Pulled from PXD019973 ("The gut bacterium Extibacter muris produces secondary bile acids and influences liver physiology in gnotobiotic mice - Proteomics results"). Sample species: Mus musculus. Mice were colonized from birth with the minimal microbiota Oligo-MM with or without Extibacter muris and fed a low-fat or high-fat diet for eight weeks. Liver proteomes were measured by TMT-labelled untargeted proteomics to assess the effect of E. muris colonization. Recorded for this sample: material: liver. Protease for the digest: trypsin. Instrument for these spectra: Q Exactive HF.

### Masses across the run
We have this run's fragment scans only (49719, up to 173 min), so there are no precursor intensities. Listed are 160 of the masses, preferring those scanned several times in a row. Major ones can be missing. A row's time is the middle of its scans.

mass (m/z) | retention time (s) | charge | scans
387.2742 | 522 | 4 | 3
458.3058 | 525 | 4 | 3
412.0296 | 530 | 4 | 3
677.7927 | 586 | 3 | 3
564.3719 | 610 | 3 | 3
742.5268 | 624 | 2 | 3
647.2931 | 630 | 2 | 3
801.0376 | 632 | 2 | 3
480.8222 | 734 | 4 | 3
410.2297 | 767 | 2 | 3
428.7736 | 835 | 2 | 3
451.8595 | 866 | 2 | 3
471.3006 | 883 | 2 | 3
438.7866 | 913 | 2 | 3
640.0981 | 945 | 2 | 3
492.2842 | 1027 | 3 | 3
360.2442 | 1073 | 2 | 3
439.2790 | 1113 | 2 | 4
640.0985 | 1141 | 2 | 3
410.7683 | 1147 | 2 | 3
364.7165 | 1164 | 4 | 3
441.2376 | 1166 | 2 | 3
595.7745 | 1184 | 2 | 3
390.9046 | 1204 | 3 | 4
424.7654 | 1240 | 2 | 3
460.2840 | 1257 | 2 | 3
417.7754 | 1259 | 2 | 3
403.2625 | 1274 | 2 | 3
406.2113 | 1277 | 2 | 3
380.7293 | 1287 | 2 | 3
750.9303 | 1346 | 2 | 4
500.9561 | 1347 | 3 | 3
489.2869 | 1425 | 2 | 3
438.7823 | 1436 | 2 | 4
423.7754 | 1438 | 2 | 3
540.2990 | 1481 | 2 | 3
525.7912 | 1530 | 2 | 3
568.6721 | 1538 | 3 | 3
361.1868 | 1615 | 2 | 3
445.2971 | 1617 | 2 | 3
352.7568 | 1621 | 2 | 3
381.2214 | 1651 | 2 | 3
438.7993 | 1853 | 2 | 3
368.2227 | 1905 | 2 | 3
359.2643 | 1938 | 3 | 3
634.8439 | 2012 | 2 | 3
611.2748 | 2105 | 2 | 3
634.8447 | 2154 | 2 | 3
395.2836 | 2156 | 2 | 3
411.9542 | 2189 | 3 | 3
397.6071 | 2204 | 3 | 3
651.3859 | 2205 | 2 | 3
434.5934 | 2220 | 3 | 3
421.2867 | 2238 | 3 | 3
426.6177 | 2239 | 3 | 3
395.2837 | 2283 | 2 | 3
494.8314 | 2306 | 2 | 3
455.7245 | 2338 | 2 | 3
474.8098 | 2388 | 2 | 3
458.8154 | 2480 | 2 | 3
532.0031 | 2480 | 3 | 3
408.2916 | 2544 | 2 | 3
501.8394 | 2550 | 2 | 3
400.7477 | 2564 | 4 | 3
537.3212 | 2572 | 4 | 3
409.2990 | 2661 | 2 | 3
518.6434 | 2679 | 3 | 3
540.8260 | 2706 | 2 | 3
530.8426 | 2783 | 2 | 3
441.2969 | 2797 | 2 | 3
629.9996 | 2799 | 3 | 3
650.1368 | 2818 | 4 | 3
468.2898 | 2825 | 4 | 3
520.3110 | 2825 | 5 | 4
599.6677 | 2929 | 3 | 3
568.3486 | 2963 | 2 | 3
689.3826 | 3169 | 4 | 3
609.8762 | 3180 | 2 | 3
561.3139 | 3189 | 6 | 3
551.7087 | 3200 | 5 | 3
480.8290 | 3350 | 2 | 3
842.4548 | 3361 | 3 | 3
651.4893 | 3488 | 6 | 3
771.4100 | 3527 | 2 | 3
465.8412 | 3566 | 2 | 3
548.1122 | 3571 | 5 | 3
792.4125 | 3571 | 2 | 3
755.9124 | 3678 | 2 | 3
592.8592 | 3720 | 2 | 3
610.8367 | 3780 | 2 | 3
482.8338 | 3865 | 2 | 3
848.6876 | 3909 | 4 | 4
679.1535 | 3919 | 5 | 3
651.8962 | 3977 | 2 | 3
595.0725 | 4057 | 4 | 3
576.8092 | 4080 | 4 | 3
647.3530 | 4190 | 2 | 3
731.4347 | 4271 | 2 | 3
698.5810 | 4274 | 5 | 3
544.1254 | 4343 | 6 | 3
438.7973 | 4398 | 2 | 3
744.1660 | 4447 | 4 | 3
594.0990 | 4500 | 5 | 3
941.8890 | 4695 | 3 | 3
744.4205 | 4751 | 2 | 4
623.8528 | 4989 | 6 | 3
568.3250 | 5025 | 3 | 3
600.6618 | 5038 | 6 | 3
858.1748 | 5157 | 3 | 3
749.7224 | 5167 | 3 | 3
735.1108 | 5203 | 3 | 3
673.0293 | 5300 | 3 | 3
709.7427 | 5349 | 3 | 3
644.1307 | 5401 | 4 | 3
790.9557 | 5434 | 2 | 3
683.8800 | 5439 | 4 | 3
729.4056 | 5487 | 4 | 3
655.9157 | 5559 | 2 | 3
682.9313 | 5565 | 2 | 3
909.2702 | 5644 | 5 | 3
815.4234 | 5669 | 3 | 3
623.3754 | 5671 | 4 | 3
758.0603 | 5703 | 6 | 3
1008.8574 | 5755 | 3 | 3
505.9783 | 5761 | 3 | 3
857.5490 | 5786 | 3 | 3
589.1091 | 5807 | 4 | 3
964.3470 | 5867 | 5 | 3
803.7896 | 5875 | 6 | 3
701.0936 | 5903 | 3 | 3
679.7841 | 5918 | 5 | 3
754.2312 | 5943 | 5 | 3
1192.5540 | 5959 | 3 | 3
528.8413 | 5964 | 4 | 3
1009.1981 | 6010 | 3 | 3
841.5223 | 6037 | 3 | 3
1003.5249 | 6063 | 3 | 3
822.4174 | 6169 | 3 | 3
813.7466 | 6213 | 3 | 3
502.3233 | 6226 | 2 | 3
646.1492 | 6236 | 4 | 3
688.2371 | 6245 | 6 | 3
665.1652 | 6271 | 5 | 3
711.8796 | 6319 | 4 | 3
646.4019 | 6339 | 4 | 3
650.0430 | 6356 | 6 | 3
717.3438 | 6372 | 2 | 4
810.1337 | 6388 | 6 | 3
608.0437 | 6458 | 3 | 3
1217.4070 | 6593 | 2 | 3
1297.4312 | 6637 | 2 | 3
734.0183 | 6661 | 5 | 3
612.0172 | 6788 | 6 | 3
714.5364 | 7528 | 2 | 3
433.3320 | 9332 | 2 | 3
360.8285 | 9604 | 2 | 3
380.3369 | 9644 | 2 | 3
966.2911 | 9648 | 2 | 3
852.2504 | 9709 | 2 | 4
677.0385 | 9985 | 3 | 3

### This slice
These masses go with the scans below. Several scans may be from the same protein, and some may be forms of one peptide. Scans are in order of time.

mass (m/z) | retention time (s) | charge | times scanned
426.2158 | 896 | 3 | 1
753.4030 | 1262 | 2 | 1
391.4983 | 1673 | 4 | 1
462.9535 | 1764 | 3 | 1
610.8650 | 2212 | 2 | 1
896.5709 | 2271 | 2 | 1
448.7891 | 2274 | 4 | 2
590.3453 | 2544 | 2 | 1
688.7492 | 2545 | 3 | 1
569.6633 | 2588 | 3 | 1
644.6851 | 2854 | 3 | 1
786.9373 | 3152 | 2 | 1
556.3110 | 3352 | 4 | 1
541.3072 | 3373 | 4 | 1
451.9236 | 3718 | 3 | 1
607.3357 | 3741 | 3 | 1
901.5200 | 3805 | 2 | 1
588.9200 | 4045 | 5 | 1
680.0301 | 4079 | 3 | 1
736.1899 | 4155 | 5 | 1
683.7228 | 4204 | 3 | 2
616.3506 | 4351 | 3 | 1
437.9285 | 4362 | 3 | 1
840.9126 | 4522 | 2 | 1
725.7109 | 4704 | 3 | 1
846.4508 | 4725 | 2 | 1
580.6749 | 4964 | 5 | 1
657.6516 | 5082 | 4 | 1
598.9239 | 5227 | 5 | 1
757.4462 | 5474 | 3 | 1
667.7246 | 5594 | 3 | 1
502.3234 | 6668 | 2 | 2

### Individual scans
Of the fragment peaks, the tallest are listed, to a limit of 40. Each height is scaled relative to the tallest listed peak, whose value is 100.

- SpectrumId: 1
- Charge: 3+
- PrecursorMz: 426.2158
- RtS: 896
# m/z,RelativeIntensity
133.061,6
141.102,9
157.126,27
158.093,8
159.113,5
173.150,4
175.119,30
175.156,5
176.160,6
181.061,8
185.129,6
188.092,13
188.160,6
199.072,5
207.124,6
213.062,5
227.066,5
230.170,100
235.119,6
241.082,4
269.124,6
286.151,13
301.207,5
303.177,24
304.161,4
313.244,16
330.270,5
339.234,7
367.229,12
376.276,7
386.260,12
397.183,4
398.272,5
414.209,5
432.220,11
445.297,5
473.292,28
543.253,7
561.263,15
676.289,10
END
Best candidate: DK[TMT6plex]QDEEQR
Estimated confidence: 99%
From: Calreticulin (Calr, P14211)
Fragment annotation: 175.119: y1, 303.177: y2, 432.220: y3, 561.263: y4, 676.289: y5, 473.292: b2, 158.093: y1-NH3, 286.151: y2-NH3, 414.209: y3-H2O, 543.253: y4-H2O, 445.297: a2, 230.170: cleaved tag

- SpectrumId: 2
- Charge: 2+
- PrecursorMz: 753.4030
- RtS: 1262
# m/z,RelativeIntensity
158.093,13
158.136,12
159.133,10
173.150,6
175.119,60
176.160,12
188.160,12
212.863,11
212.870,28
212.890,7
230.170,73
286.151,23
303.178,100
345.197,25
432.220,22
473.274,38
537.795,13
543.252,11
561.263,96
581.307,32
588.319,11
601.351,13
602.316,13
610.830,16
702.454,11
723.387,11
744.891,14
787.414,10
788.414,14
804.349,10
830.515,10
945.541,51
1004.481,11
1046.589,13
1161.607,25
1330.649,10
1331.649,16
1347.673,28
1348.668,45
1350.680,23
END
Against scan 1, the neutral mass is about 229.17 Da heavier. Recurring here: that scan's y1, y2, y3 and y4. Moved by the same mass: that scan's b2 to 702.454.
Best candidate: [TMT6plex]-DK[TMT6plex]QDEEQR
Estimated confidence: 99%
From: Calreticulin (Calr, P14211)
Fragment annotation: 175.119: y1, 303.178: y2, 432.220: y3, 561.263: y4, 804.349: y6, 1161.607: y7, 581.307: y7^2, 345.197: b1, 702.454: b2, 830.515: b3, 945.541: b4, 473.274: b4^2, 537.795: b5^2, 602.316: b6^2, 158.093: y1-NH3, 286.151: y2-NH3, 543.252: y4-H2O, 744.891: prec-NH3^2, 601.351: int K[TMT6plex]QD, 230.170: cleaved tag

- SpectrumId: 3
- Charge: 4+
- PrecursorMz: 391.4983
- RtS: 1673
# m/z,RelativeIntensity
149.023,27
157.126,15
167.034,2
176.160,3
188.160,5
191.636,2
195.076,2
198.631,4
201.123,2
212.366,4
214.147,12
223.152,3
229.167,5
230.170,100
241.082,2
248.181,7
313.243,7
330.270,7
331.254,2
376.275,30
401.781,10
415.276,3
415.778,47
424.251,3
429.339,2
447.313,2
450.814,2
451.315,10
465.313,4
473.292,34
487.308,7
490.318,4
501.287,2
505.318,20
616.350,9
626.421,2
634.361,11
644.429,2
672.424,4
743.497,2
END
Best candidate: [TMT6plex]-KDK[TMT6plex]VEEK[TMT6plex]
Estimated confidence: 50%
Other possibilities: K[TMT6plex]DK[TMT6plex]VEEK[TMT6plex] (45%)
From: Ptms protein (Ptms, Q66JR8)
Fragment annotation, assuming the first: 376.275: y1, 505.318: y2, 634.361: y3, 473.292: b2, 415.778: b3^2, 465.313: b4^2, 487.308: y2-H2O, 616.350: y3-H2O, 330.270: a1, 230.170: cleaved tag

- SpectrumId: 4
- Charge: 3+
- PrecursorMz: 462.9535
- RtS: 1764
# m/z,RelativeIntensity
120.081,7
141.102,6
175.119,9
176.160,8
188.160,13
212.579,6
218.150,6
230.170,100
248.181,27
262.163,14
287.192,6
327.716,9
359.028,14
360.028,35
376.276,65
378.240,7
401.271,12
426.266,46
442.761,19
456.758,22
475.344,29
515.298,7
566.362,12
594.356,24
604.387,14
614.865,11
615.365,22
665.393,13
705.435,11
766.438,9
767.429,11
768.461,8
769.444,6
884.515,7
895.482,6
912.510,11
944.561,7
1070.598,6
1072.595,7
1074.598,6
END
Best candidate: [TMT6plex]-GRPAATEVK[TMT6plex]
Estimated confidence: 99%
From: PC4 and SFRS1-interacting protein (Psip1, Q99JF8)
Fragment annotation: 376.276: y1, 475.344: y2, 604.387: y3, 705.435: y4, 944.561: y7, 287.192: b1, 912.510: b7, 456.758: b7^2, 426.266: b2-NH3, 262.163: b3-NH3^2, 594.356: b4-NH3, 665.393: b5-NH3, 766.438: b6-NH3, 895.482: b7-NH3, 884.515: a7, 230.170: cleaved tag

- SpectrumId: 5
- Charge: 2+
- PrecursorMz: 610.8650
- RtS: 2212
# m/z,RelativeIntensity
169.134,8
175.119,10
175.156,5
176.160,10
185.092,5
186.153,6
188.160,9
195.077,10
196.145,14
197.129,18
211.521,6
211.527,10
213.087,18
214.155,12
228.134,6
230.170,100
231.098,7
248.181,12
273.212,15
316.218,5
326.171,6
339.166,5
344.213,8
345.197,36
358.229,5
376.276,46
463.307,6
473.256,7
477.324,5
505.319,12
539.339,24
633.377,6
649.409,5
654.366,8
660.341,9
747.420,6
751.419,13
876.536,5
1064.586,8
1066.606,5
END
Best candidate: [TMT6plex]-N[Deamidated]QVTATK[TMT6plex]
Estimated confidence: 99%
From: Dihydrolipoyl dehydrogenase, mitochondrial (Dld, O08749)
Fragment annotation: 376.276: y1, 477.324: y2, 649.409: y4, 876.536: y6, 345.197: b1, 473.256: b2, 230.170: cleaved tag

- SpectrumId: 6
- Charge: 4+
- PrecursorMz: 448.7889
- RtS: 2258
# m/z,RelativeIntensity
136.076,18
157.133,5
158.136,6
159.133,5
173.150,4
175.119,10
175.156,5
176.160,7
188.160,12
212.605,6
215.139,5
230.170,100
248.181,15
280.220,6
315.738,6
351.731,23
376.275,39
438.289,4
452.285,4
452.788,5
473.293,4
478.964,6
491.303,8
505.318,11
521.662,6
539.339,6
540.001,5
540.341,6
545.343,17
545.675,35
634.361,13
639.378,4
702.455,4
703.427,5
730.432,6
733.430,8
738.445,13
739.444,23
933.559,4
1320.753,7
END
Best candidate: [TMT6plex]-K[TMT6plex]DK[TMT6plex]VEEK[TMT6plex]
Estimated confidence: 99%
From: Ptms protein (Ptms, Q66JR8)
Fragment annotation: 376.275: y1, 505.318: y2, 634.361: y3, 733.430: y4, 702.455: b2, 351.731: b2^2, 230.170: cleaved tag

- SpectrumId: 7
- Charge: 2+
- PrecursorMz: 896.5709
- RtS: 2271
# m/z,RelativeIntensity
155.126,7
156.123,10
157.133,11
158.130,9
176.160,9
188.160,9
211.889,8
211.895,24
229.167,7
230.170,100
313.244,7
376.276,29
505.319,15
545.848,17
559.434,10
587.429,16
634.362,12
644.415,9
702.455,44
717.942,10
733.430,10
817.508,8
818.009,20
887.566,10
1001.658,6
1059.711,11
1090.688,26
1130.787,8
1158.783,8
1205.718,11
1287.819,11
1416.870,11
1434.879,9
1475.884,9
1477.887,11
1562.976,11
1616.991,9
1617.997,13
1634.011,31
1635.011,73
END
Same neutral mass as scan 6, at another charge and at about the same time. Recurring here: that scan's b2, y1, y2, y3 and y4.
Best candidate: [TMT6plex]-K[TMT6plex]DK[TMT6plex]VEEK[TMT6plex]
Estimated confidence: 99%
From: Ptms protein (Ptms, Q66JR8)
Fragment annotation: 376.276: y1, 505.319: y2, 634.362: y3, 733.430: y4, 1090.688: y5, 545.848: y5^2, 1205.718: y6, 587.429: b1, 702.455: b2, 1059.711: b3, 1158.783: b4, 1287.819: b5, 644.415: b5^2, 1416.870: b6, 559.434: a1, 1130.787: a4, 887.566: prec-H2O^2, 230.170: cleaved tag

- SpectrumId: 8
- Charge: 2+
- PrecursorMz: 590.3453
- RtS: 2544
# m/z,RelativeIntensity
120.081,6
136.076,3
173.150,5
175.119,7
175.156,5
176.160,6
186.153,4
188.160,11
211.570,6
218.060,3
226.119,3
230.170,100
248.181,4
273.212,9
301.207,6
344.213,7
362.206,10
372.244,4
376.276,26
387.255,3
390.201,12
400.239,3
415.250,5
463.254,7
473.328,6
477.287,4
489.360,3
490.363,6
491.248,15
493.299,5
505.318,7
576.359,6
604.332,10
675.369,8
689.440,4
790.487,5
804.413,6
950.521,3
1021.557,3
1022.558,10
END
Best candidate: [TMT6plex]-NAAGFNK[TMT6plex]
Estimated confidence: 35%
From: Cytochrome b-c1 complex subunit 7 (Uqcrb, Q9D855), if the peptide is right
Fragment annotation: 376.276: y1, 344.213: b1, 415.250: b2, 804.413: b6, 387.255: a2, 120.081: imm(F), 230.170: cleaved tag

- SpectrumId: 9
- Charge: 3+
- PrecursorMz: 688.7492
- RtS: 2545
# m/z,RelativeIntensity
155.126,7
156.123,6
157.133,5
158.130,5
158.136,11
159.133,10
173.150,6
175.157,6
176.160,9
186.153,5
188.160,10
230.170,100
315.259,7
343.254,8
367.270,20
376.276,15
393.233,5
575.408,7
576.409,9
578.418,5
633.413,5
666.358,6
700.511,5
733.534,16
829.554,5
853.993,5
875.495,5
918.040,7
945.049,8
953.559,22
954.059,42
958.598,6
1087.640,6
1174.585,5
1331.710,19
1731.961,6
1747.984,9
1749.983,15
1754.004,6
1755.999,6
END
Best candidate: [TMT6plex]-LK[TMT6plex]EEEEDK[TMT6plex]K[TMT6plex]
Estimated confidence: 99%
From: Calreticulin (Calr, P14211)
Fragment annotation: 376.276: y1, 733.534: y2, 367.270: y2^2, 343.254: b1, 700.511: b2, 829.554: b3, 958.598: b4, 1087.640: b5, 1331.710: b7, 666.358: b7^2, 315.259: a1, 230.170: cleaved tag

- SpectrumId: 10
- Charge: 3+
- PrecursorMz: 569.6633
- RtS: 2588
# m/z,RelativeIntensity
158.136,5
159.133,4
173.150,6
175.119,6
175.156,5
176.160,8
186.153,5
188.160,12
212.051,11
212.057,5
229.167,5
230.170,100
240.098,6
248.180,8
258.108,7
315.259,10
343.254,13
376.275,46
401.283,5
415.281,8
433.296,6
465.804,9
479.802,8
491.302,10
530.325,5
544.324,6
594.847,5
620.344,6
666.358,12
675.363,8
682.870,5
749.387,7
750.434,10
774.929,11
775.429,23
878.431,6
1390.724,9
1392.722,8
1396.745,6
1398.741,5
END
Compared with scan 9, this peptide measures about 357.26 Da lighter. Shared peaks include scan 9's b1, b7^2 and y1.
Best candidate: [TMT6plex]-LK[TMT6plex]EEEEDK[TMT6plex]
Estimated confidence: 99%
From: Calreticulin (Calr, P14211)
Fragment annotation: 376.275: y1, 491.302: y2, 620.344: y3, 749.387: y4, 878.431: y5, 682.870: y7^2, 343.254: b1, 415.281: b3^2, 479.802: b4^2, 544.324: b5^2, 666.358: b7^2, 315.259: a1, 230.170: cleaved tag

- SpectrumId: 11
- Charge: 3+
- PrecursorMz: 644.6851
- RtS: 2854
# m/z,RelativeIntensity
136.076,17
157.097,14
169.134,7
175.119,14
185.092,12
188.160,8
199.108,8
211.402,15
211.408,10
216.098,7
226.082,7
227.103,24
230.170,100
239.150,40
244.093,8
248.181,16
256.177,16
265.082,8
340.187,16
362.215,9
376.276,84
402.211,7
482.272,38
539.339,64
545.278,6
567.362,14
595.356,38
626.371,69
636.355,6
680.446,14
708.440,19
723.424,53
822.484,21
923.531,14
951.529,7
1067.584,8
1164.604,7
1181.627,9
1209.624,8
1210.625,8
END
Best candidate: VRPEIINESGNPSYK[TMT6plex]
Estimated confidence: 99%
From: Thioredoxin domain-containing protein 12 (Txndc12, Q9CQU0)
Fragment annotation: 376.276: y1, 539.339: y2, 626.371: y3, 723.424: y4, 362.215: y4^2, 256.177: b2, 482.272: b4, 595.356: b5, 708.440: b6, 822.484: b7, 951.529: b8, 1209.624: b11, 239.150: b2-NH3, 567.362: a5, 680.446: a6, 923.531: a8, 1181.627: a11, 157.097: int PS-CO, 185.092: int PS, 199.108: int PE-CO, 216.098: int NE-CO, 226.082: int NE-H2O, 227.103: int PE, 244.093: int NE, 340.187: int PEI, 136.076: imm(Y), 230.170: cleaved tag, 1210.625: b11 13C

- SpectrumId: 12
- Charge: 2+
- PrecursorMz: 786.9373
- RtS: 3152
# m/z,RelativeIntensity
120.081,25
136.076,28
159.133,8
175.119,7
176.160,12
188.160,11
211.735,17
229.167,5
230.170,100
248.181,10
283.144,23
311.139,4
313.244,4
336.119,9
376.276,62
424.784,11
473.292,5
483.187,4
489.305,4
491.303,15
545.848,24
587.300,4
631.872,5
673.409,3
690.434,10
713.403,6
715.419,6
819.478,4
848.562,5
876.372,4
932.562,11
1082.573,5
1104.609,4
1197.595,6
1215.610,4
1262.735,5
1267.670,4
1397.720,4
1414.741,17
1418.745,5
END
Best candidate: FYGDLEK[TMT6plex]DK[TMT6plex]
Estimated confidence: 99%
From: Calreticulin (Calr, P14211)
Fragment annotation: 376.276: y1, 491.303: y2, 848.562: y3, 489.305: y4^2, 545.848: y5^2, 1262.735: y7, 631.872: y7^2, 713.403: y8^2, 311.139: b2, 483.187: b4, 1082.573: b7, 1197.595: b8, 473.292: y2-H2O, 283.144: a2, 336.119: int YGD, 715.419: int DLEK[TMT6plex], 120.081: imm(F), 136.076: imm(Y), 230.170: cleaved tag

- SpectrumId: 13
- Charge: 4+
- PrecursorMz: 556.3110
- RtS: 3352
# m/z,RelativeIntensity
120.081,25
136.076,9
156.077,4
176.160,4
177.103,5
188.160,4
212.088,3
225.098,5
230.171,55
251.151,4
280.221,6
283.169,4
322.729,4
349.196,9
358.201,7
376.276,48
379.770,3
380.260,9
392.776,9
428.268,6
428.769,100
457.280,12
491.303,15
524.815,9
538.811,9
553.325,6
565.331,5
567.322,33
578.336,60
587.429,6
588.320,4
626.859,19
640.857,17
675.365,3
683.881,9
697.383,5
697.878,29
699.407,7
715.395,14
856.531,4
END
Best candidate: [TMT6plex]-K[TMT6plex]GPN[Deamidated]GYGFNLHSDK[TMT6plex]
Estimated confidence: 98%
From: Na(+)/H(+) exchange regulatory cofactor NHE-RF1 (Nherf1, P70441)
Fragment annotation: 376.276: y1, 491.303: y2, 578.336: y3, 715.395: y4, 358.201: y4^2, 587.429: b1, 322.729: b2^2, 856.531: b4, 428.769: b4^2, 457.280: b5^2, 538.811: b6^2, 567.322: b7^2, 640.857: b8^2, 697.878: b9^2, 697.383: y4-H2O, 349.196: y4-H2O^2, 225.098: int HS, 251.151: int LH, 120.081: imm(F), 136.076: imm(Y), 230.171: cleaved tag

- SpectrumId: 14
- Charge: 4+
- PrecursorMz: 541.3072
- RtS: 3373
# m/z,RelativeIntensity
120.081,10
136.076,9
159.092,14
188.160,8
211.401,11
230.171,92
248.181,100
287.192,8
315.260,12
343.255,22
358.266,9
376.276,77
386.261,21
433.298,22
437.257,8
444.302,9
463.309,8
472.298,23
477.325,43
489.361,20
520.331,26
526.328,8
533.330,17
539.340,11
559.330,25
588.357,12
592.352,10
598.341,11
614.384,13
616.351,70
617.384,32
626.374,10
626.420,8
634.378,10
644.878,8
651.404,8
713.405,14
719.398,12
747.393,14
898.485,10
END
Best candidate: [TMT6plex]-VRPEIINESGNPSYK[TMT6plex] with an M+1 precursor
Estimated confidence: 65%
Other possibilities: [TMT6plex]-RVEDWGTGATVRQTK[TMT6plex] (5%)
From: Thioredoxin domain-containing protein 12 (Txndc12, Q9CQU0), if the peptide is right
Fragment annotation, assuming the first: 376.276: y1, 539.340: y2, 626.374: y3, 526.328: b7^2, 358.266: y1-H2O, 136.076: imm(Y), 230.171: cleaved tag

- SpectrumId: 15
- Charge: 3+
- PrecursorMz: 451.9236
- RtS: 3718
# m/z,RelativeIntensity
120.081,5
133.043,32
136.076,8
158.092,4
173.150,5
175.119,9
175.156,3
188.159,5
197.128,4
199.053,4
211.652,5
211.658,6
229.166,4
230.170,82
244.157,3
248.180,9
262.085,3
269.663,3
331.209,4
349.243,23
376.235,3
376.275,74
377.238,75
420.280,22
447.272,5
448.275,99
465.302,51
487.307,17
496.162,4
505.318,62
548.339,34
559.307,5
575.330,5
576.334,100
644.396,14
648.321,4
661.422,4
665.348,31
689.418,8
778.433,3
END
Best candidate: [TMT6plex]-FAQLC[Carbamidomethyl]EK[TMT6plex]
Estimated confidence: 99%
From: Major urinary protein 1 (Mup1, P11588)
Fragment annotation: 376.275: y1, 505.318: y2, 665.348: y3, 778.433: y4, 377.238: b1, 448.275: b2, 576.334: b3, 689.418: b4, 487.307: y2-H2O, 244.157: y2-H2O^2, 648.321: y3-NH3, 559.307: b3-NH3, 349.243: a1, 420.280: a2, 548.339: a3, 661.422: a4, 120.081: imm(F), 133.043: imm(C(cam)), 230.170: cleaved tag

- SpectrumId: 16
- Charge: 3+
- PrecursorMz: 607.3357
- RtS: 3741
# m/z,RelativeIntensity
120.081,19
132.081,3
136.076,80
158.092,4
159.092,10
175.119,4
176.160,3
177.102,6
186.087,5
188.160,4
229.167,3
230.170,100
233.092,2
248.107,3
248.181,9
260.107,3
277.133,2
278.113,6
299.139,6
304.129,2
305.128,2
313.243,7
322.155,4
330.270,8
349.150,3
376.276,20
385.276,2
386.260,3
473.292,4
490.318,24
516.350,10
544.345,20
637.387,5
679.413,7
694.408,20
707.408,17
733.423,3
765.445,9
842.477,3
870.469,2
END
Best candidate: K[TMT6plex]WYYNAAGFNK[TMT6plex]
Estimated confidence: 90%
Other possibilities: [TMT6plex]-KWYYNAAGFNK[TMT6plex] (10%)
From: Cytochrome b-c1 complex subunit 7 (Uqcrb, Q9D855)
Fragment annotation, assuming the first: 376.276: y1, 490.318: y2, 637.387: y3, 694.408: y4, 765.445: y5, 544.345: b2, 707.408: b3, 870.469: b4, 473.292: y2-NH3, 330.270: a1, 516.350: a2, 679.413: a3, 842.477: a4, 158.092: int NA-CO, 186.087: int NA, 278.113: int YN, 349.150: int YNA, 120.081: imm(F), 136.076: imm(Y), 159.092: imm(W), 230.170: cleaved tag

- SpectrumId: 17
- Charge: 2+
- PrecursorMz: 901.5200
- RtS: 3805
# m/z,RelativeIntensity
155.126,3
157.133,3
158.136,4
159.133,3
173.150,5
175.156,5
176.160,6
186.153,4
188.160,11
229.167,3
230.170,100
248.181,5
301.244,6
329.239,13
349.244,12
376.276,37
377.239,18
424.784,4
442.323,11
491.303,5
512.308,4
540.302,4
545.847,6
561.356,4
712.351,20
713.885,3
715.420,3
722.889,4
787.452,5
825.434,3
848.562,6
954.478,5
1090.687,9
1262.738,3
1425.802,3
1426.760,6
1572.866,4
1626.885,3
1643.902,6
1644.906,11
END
Compared with scan 12, this peptide measures about 229.17 Da heavier. The peaks in common include that scan's y1, y2, y3, y5^2 and y7. Moved by the same mass: that scan's b2 to 540.302, b4 to 712.351, b8 to 1426.760.
Best candidate: [TMT6plex]-FYGDLEK[TMT6plex]DK[TMT6plex]
Estimated confidence: 99%
From: Calreticulin (Calr, P14211)
Fragment annotation: 376.276: y1, 491.303: y2, 848.562: y3, 1090.687: y5, 545.847: y5^2, 1262.738: y7, 1425.802: y8, 377.239: b1, 540.302: b2, 712.351: b4, 825.434: b5, 954.478: b6, 1426.760: b8, 713.885: b8^2, 349.244: a1, 512.308: a2, 715.420: int DLEK[TMT6plex], 230.170: cleaved tag

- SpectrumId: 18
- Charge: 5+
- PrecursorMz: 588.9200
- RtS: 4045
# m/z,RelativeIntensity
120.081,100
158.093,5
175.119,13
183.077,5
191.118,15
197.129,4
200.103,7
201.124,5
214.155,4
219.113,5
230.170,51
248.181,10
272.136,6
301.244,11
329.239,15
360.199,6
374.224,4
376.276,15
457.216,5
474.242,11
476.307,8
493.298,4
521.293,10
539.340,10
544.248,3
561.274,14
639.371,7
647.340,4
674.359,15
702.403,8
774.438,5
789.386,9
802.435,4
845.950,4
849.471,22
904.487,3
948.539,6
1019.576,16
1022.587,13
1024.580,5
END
Best candidate: FAQLC[Carbamidomethyl]EK[TMT6plex]HGILRENIIDLSNANR
Estimated confidence: 90%
From: Major urinary protein 1 (Mup1, P11588)
Fragment annotation: 175.119: y1, 360.199: y3, 474.242: y4, 561.274: y5, 674.359: y6, 789.386: y7, 849.471: y15^2, 774.438: y18^3, 219.113: b2, 158.093: y1-NH3, 272.136: y2-NH3, 457.216: y4-NH3, 544.248: y5-NH3, 191.118: a2, 200.103: int AQ, 201.124: int LS, 647.340: int C[Carbamidomethyl]EK[TMT6plex], 120.081: imm(F), 230.170: cleaved tag

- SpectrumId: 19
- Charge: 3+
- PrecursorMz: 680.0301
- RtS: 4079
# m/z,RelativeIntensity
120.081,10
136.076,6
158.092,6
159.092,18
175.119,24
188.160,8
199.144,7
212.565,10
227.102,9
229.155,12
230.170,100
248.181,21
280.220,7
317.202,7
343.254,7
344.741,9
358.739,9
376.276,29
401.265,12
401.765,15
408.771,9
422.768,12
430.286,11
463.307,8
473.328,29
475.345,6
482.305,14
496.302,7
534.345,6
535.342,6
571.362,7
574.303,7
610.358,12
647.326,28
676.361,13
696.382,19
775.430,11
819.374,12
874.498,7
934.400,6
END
Best candidate: [TMT6plex]-K[TMT6plex]EQFLDGDAWTNR
Estimated confidence: 99%
From: Calreticulin (Calr, P14211)
Fragment annotation: 175.119: y1, 647.326: y5, 819.374: y7, 934.400: y8, 358.739: b2^2, 422.768: b3^2, 496.302: b4^2, 610.358: b6^2, 696.382: b8^2, 158.092: y1-NH3, 120.081: imm(F), 159.092: imm(W), 230.170: cleaved tag

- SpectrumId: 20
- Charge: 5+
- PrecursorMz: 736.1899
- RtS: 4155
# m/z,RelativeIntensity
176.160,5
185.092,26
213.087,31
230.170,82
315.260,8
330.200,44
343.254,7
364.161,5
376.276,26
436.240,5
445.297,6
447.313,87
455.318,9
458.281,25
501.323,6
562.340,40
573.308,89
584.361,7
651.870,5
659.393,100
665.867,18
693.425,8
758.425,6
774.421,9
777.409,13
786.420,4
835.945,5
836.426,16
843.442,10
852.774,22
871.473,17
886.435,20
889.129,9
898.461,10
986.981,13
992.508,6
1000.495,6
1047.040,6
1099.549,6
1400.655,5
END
Best candidate: [TMT6plex]-IDDPTDSK[TMT6plex]PEDWDK[TMT6plex]PEHIPDPDAK[TMT6plex]
Estimated confidence: 99%
From: Calreticulin (Calr, P14211)
Fragment annotation: 376.276: y1, 447.313: y2, 562.340: y3, 659.393: y4, 330.200: y4^2, 774.421: y5, 871.473: y6, 436.240: y6^2, 343.254: b1, 458.281: b2, 573.308: b3, 886.435: b6, 665.867: b8^2, 836.426: b11^2, 986.981: b13^2, 777.409: b14^3, 852.774: b16^3, 898.461: b17^3, 315.260: a1, 185.092: int DP-CO, 213.087: int DP, 364.161: int PEH, 445.297: int SK[TMT6plex], 455.318: int K[TMT6plex]P, 584.361: int K[TMT6plex]PE, 758.425: int PTDSK[TMT6plex], 1000.495: int PEDWDK[TMT6plex], 230.170: cleaved tag

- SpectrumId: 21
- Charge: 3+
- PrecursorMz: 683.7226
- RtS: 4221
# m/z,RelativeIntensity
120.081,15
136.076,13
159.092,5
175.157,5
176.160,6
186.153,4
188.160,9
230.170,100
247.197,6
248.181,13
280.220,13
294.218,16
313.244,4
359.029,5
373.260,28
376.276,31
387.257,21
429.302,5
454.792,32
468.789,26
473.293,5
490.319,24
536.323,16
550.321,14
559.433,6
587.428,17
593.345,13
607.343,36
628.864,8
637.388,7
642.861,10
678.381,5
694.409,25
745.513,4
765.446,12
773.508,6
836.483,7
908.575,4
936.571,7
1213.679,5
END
Against scan 16, this peptide measures about 229.16 Da heavier. Shared peaks include scan 16's y1, y2, y3, y4 and y5. Shifted by that mass: scan 16's b2 to 773.508, b3 to 936.571.
Best candidate: [TMT6plex]-K[TMT6plex]WYYNAAGFNK[TMT6plex]
Estimated confidence: 99%
From: Cytochrome b-c1 complex subunit 7 (Uqcrb, Q9D855)
Fragment annotation: 376.276: y1, 490.319: y2, 637.388: y3, 694.409: y4, 765.446: y5, 836.483: y6, 587.428: b1, 294.218: b1^2, 773.508: b2, 387.257: b2^2, 936.571: b3, 468.789: b3^2, 550.321: b4^2, 1213.679: b5, 607.343: b5^2, 642.861: b6^2, 678.381: b7^2, 473.293: y2-NH3, 559.433: a1, 745.513: a2, 908.575: a3, 120.081: imm(F), 136.076: imm(Y), 159.092: imm(W), 230.170: cleaved tag

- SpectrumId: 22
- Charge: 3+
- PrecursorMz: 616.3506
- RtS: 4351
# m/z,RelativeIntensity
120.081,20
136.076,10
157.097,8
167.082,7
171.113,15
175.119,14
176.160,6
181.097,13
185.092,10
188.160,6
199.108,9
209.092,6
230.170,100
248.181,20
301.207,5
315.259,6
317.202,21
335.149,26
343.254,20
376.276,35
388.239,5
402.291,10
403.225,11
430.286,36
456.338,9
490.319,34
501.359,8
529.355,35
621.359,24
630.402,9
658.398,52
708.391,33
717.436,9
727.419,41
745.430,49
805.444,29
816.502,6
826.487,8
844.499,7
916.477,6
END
Best candidate: [TMT6plex]-SLVESVPTPSMNK[TMT6plex]
Estimated confidence: 99%
From: Inorganic pyrophosphatase 2, mitochondrial (Ppa2, Q91VM9)
Fragment annotation: 376.276: y1, 490.319: y2, 621.359: y3, 708.391: y4, 805.444: y5, 403.225: y5^2, 317.202: b1, 430.286: b2, 529.355: b3, 658.398: b4, 745.430: b5, 844.499: b6, 727.419: b5-H2O, 826.487: b6-H2O, 402.291: a2, 501.359: a3, 630.402: a4, 717.436: a5, 816.502: a6, 157.097: int PS-CO, 167.082: int PS-H2O, 171.113: int PT-CO, 181.097: int PT-H2O, 185.092: int PS, 199.108: int PT, 230.170: cleaved tag

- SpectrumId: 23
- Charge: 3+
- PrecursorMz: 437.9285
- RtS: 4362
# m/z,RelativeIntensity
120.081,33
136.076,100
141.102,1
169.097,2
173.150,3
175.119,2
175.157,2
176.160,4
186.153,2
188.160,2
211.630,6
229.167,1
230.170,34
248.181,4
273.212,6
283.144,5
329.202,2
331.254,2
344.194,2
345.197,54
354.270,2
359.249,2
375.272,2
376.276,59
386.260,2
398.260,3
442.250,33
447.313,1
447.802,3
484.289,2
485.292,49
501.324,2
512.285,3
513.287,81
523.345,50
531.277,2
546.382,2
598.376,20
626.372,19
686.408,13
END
Best candidate: [TMT6plex]-DPAIYFK[TMT6plex]
Estimated confidence: 99%
From: Calreticulin (Calr, P14211)
Fragment annotation: 376.276: y1, 523.345: y2, 686.408: y3, 345.197: b1, 442.250: b2, 513.287: b3, 626.372: b4, 359.249: y1-NH3, 485.292: a3, 598.376: a4, 141.102: int PA-CO, 169.097: int PA, 120.081: imm(F), 136.076: imm(Y), 230.170: cleaved tag

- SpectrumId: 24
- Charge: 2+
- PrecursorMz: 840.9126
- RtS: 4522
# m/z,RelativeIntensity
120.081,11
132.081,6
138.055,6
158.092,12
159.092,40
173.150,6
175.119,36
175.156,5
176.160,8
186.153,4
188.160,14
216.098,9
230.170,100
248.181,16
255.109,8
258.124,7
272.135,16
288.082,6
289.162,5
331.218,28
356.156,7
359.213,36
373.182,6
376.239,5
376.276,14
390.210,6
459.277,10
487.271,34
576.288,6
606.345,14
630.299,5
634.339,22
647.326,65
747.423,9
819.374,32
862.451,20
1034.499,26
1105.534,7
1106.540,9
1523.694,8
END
Relative to scan 19, this peptide measures about 357.26 Da lighter. Recurring here: scan 19's y1, y5 and y7.
Best candidate: [TMT6plex]-EQFLDGDAWTNR
Estimated confidence: 99%
From: Calreticulin (Calr, P14211)
Fragment annotation: 175.119: y1, 289.162: y2, 390.210: y3, 576.288: y4, 647.326: y5, 819.374: y7, 359.213: b1, 487.271: b2, 634.339: b3, 747.423: b4, 862.451: b5, 1034.499: b7, 1105.534: b8, 158.092: y1-NH3, 272.135: y2-NH3, 373.182: y3-NH3, 630.299: y5-NH3, 331.218: a1, 459.277: a2, 606.345: a3, 216.098: int TN, 258.124: int AW, 288.082: int DGD, 120.081: imm(F), 159.092: imm(W), 230.170: cleaved tag, 1106.540: b8 13C

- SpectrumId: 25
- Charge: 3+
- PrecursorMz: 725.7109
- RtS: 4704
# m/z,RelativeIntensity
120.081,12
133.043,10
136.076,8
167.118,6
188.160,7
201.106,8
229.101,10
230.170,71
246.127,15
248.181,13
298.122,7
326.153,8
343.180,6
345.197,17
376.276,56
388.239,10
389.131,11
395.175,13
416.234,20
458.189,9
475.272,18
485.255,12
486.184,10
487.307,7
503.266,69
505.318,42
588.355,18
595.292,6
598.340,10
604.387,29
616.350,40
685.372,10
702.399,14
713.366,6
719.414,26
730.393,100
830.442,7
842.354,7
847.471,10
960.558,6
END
Best candidate: [TMT6plex]-DASINPPMC[Carbamidomethyl]LQDVEK[TMT6plex]
Estimated confidence: 99%
From: Carboxylesterase 3B (Ces3b, Q8VCU1)
Fragment annotation: 376.276: y1, 505.318: y2, 604.387: y3, 719.414: y4, 847.471: y5, 960.558: y6, 345.197: b1, 416.234: b2, 503.266: b3, 616.350: b4, 730.393: b5, 487.307: y2-H2O, 830.442: y5-NH3, 485.255: b3-H2O, 598.340: b4-H2O, 713.366: b5-NH3, 388.239: a2, 475.272: a3, 588.355: a4, 702.399: a5, 201.106: int PM-CO, 229.101: int PM, 326.153: int PPM, 389.131: int PMC[Carbamidomethyl], 486.184: int PPMC[Carbamidomethyl], 133.043: imm(C(cam)), 230.170: cleaved tag

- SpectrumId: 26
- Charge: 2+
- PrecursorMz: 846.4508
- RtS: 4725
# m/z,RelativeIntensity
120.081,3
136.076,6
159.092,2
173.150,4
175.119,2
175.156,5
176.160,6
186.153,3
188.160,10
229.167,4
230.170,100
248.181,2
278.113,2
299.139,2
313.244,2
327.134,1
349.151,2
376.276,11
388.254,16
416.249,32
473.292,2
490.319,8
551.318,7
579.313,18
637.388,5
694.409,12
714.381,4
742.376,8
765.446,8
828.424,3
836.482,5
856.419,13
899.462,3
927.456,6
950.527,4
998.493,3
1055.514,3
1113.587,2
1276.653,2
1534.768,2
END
Compared with scan 16, this peptide measures about 128.10 Da lighter. Recurring here: that scan's y1, y2, y3, y4 and y5. Moved by the same mass: scan 16's b2 to 416.249 (b1 here), b3 to 579.313 (b2 here), b4 to 742.376 (b3 here).
Best candidate: [TMT6plex]-WYYNAAGFNK[TMT6plex]
Estimated confidence: 99%
From: Cytochrome b-c1 complex subunit 7 (Uqcrb, Q9D855)
Fragment annotation: 376.276: y1, 490.319: y2, 637.388: y3, 694.409: y4, 765.446: y5, 836.482: y6, 950.527: y7, 1113.587: y8, 1276.653: y9, 416.249: b1, 579.313: b2, 742.376: b3, 856.419: b4, 927.456: b5, 998.493: b6, 1055.514: b7, 473.292: y2-NH3, 388.254: a1, 551.318: a2, 714.381: a3, 828.424: a4, 899.462: a5, 278.113: int YN, 299.139: int YY-CO, 327.134: int YY, 349.151: int YNA, 120.081: imm(F), 136.076: imm(Y), 159.092: imm(W), 230.170: cleaved tag

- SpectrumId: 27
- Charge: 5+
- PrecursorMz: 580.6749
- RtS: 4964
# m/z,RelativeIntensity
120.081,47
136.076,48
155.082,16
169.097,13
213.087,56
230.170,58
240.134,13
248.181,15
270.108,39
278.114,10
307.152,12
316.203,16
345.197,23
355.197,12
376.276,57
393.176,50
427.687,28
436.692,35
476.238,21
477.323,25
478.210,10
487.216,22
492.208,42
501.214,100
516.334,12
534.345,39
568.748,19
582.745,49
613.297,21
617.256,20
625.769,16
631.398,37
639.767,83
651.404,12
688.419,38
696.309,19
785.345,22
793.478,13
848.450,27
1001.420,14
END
Best candidate: [TMT6plex]-DMHGDSEYNIMFGPDIC[Carbamidomethyl]GPGTK[TMT6plex]
Estimated confidence: 99%
From: Calreticulin (Calr, P14211)
Fragment annotation: 376.276: y1, 477.323: y2, 534.345: y3, 631.398: y4, 316.203: y4^2, 688.419: y5, 848.450: y6, 345.197: b1, 476.238: b2, 613.297: b3, 307.152: b3^2, 785.345: b5, 393.176: b5^2, 436.692: b6^2, 1001.420: b7, 501.214: b7^2, 582.745: b8^2, 639.767: b9^2, 696.309: b10^2, 516.334: y3-H2O, 427.687: b6-H2O^2, 492.208: b7-H2O^2, 155.082: int GP, 213.087: int PD, 270.108: int GPD, 278.114: int YN, 120.081: imm(F), 136.076: imm(Y), 230.170: cleaved tag

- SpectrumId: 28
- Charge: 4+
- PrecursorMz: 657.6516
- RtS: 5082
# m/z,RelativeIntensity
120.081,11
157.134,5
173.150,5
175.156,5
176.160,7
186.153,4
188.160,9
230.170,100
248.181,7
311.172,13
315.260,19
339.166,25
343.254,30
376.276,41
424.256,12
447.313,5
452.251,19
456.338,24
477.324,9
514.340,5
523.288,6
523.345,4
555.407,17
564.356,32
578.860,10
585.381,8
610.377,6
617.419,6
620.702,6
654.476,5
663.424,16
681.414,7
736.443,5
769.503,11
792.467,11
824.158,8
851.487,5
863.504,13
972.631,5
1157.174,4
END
Best candidate: [TMT6plex]-LLVVDK[TMT6plex]ETDEFFK[TMT6plex]K[TMT6plex]
Estimated confidence: 98%
From: Na(+)/H(+) exchange regulatory cofactor NHE-RF1 (Nherf1, P70441)
Fragment annotation: 376.276: y1, 514.340: y4^2, 578.860: y5^2, 343.254: b1, 456.338: b2, 555.407: b3, 654.476: b4, 769.503: b5, 736.443: b9^2, 315.260: a1, 120.081: imm(F), 230.170: cleaved tag

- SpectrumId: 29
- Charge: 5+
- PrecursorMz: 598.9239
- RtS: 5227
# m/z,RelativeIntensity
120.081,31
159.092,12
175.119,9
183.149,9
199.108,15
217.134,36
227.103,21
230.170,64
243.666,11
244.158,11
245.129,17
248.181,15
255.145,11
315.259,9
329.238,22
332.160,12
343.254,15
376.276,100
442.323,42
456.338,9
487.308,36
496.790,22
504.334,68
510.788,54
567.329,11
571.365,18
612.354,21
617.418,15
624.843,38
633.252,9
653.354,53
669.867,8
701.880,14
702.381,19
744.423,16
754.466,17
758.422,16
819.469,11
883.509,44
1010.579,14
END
Best candidate: [TMT6plex]-VIPSQEHLDGPLPEPFSN[Deamidated]GEIQK[TMT6plex]
Estimated confidence: 85%
Other possibilities: [TMT6plex]-VIPSQEHLDGPLPEPFSNGEIQK[TMT6plex] with an M+1 precursor (5%)
From: Na(+)/H(+) exchange regulatory cofactor NHE-RF1 (Nherf1, P70441)
Fragment annotation, assuming the first: 376.276: y1, 504.334: y2, 617.418: y3, 329.238: b1, 442.323: b2, 754.466: b5, 883.509: b6, 510.788: b7^2, 567.329: b8^2, 624.843: b9^2, 653.354: b10^2, 701.880: b11^2, 758.422: b12^2, 487.308: y2-NH3, 244.158: y2-NH3^2, 199.108: int PE-CO, 217.134: int PF-CO, 227.103: int PE, 245.129: int PF, 332.160: int PFS, 633.252: int PFSN[Deamidated]GE, 120.081: imm(F), 230.170: cleaved tag, 702.381: b11^2 13C

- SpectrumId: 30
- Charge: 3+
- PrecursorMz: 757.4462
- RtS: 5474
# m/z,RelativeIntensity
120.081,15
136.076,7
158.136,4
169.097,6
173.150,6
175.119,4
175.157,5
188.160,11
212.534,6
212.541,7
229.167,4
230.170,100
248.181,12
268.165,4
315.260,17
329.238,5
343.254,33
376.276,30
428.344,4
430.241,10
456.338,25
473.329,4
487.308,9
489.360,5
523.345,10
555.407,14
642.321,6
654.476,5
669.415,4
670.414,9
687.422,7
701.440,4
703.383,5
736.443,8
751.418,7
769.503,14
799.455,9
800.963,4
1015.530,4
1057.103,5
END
Relative to scan 28, the neutral mass is about 357.26 Da lighter. Shared peaks include that scan's b1, b2, b3, b4, b5, b9^2 and y1.
Best candidate: [TMT6plex]-LLVVDK[TMT6plex]ETDEFFK[TMT6plex]
Estimated confidence: 99%
From: Na(+)/H(+) exchange regulatory cofactor NHE-RF1 (Nherf1, P70441)
Fragment annotation: 376.276: y1, 523.345: y2, 670.414: y3, 799.455: y4, 1015.530: y6, 751.418: y8^2, 343.254: b1, 456.338: b2, 555.407: b3, 654.476: b4, 769.503: b5, 736.443: b9^2, 800.963: b10^2, 315.260: a1, 428.344: a2, 487.308: int K[TMT6plex]E, 703.383: int DK[TMT6plex]ET, 120.081: imm(F), 230.170: cleaved tag

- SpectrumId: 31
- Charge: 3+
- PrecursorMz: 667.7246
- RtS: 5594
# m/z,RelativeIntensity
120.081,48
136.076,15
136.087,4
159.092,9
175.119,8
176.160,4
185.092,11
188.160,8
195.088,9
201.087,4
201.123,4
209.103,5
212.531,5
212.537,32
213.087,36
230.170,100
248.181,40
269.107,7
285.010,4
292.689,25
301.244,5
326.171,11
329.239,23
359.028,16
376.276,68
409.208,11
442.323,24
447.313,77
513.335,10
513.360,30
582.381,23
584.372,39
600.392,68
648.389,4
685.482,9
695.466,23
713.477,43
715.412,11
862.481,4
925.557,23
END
Best candidate: [TMT6plex]-VIASLPDLTFMHAK[TMT6plex]
Estimated confidence: 99%
From: Aftiphilin (Aftph, Q80WT5)
Fragment annotation: 376.276: y1, 447.313: y2, 584.372: y3, 292.689: y3^2, 715.412: y4, 862.481: y5, 329.239: b1, 442.323: b2, 513.360: b3, 600.392: b4, 713.477: b5, 925.557: b7, 582.381: b4-H2O, 695.466: b5-H2O, 301.244: a1, 685.482: a5, 185.092: int PD-CO, 201.123: int SL, 209.103: int HA, 213.087: int PD, 269.107: int MH, 326.171: int LPD, 120.081: imm(F), 230.170: cleaved tag

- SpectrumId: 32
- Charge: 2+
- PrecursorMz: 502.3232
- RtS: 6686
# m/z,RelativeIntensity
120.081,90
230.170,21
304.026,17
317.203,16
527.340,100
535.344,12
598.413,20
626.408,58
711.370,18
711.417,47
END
Best candidate: [TMT6plex]-SPLVFVL
Estimated confidence: 85%
From: Uncharacterized protein C2orf72 homolog (Q9CYS6)
Fragment annotation: 317.203: b1, 527.340: b3, 626.408: b4, 598.413: a4, 120.081: imm(F), 230.170: cleaved tag

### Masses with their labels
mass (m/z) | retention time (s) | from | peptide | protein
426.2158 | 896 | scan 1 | DK[TMT6plex]QDEEQR | Calr
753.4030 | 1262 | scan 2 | [TMT6plex]-DK[TMT6plex]QDEEQR | Calr
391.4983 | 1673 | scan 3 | [TMT6plex]-KDK[TMT6plex]VEEK[TMT6plex] (site uncertain) | Ptms
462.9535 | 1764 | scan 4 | [TMT6plex]-GRPAATEVK[TMT6plex] | Psip1
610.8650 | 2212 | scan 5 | [TMT6plex]-N[Deamidated]QVTATK[TMT6plex] | Dld
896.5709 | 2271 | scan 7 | [TMT6plex]-K[TMT6plex]DK[TMT6plex]VEEK[TMT6plex] | Ptms
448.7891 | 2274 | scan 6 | [TMT6plex]-K[TMT6plex]DK[TMT6plex]VEEK[TMT6plex] | Ptms
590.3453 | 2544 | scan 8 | [TMT6plex]-NAAGFNK[TMT6plex] (only a guess) | Uqcrb, if the peptide is right
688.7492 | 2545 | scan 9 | [TMT6plex]-LK[TMT6plex]EEEEDK[TMT6plex]K[TMT6plex] | Calr
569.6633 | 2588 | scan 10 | [TMT6plex]-LK[TMT6plex]EEEEDK[TMT6plex] | Calr
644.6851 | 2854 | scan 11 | VRPEIINESGNPSYK[TMT6plex] | Txndc12
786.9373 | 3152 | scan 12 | FYGDLEK[TMT6plex]DK[TMT6plex] | Calr
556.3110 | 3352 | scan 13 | [TMT6plex]-K[TMT6plex]GPN[Deamidated]GYGFNLHSDK[TMT6plex] | Nherf1
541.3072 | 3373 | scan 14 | [TMT6plex]-VRPEIINESGNPSYK[TMT6plex] with an M+1 precursor (uncertain) | Txndc12, if the peptide is right
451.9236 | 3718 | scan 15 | [TMT6plex]-FAQLC[Carbamidomethyl]EK[TMT6plex] | Mup1
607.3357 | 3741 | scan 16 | K[TMT6plex]WYYNAAGFNK[TMT6plex] (site uncertain) | Uqcrb
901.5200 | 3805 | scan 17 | [TMT6plex]-FYGDLEK[TMT6plex]DK[TMT6plex] | Calr
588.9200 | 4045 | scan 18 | FAQLC[Carbamidomethyl]EK[TMT6plex]HGILRENIIDLSNANR | Mup1
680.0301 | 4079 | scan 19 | [TMT6plex]-K[TMT6plex]EQFLDGDAWTNR | Calr
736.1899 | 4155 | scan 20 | [TMT6plex]-IDDPTDSK[TMT6plex]PEDWDK[TMT6plex]PEHIPDPDAK[TMT6plex] | Calr
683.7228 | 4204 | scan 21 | [TMT6plex]-K[TMT6plex]WYYNAAGFNK[TMT6plex] | Uqcrb
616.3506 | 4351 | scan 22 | [TMT6plex]-SLVESVPTPSMNK[TMT6plex] | Ppa2
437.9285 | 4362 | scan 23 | [TMT6plex]-DPAIYFK[TMT6plex] | Calr
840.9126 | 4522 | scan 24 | [TMT6plex]-EQFLDGDAWTNR | Calr
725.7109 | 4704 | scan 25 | [TMT6plex]-DASINPPMC[Carbamidomethyl]LQDVEK[TMT6plex] | Ces3b
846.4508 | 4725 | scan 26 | [TMT6plex]-WYYNAAGFNK[TMT6plex] | Uqcrb
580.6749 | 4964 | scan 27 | [TMT6plex]-DMHGDSEYNIMFGPDIC[Carbamidomethyl]GPGTK[TMT6plex] | Calr
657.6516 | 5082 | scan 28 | [TMT6plex]-LLVVDK[TMT6plex]ETDEFFK[TMT6plex]K[TMT6plex] | Nherf1
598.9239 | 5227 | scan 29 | [TMT6plex]-VIPSQEHLDGPLPEPFSN[Deamidated]GEIQK[TMT6plex] | Nherf1
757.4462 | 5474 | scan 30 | [TMT6plex]-LLVVDK[TMT6plex]ETDEFFK[TMT6plex] | Nherf1
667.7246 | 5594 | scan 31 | [TMT6plex]-VIASLPDLTFMHAK[TMT6plex] | Aftph
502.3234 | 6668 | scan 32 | [TMT6plex]-SPLVFVL | Uncharacterized protein C2orf72 homolog (Q9CYS6)

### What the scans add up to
- Scans 1, 2, 9, 10, 12, 17, 19, 20, 23, 24 and 27: 9 peptides of Calreticulin (Calr, P14211). These scans cover residues 18-36, 56-64, 121-142, 225-248 and 359-375 of its 416 residues.
- Scans 13, 28, 29 and 30: 4 peptides of Na(+)/H(+) exchange regulatory cofactor NHE-RF1 (Nherf1, P70441). These scans cover residues 154-167, 223-236 and 239-261 of its 355 residues.
- Scans 15 and 18: 2 peptides of Major urinary protein 1 (Mup1, P11588). These scans cover residues 152-174 of its 180 residues.
- Scans 16, 21 and 26: 2 peptides of Cytochrome b-c1 complex subunit 7 (Uqcrb, Q9D855). These scans cover residues 19-29 of its 111 residues. Scan 8 may belong here too.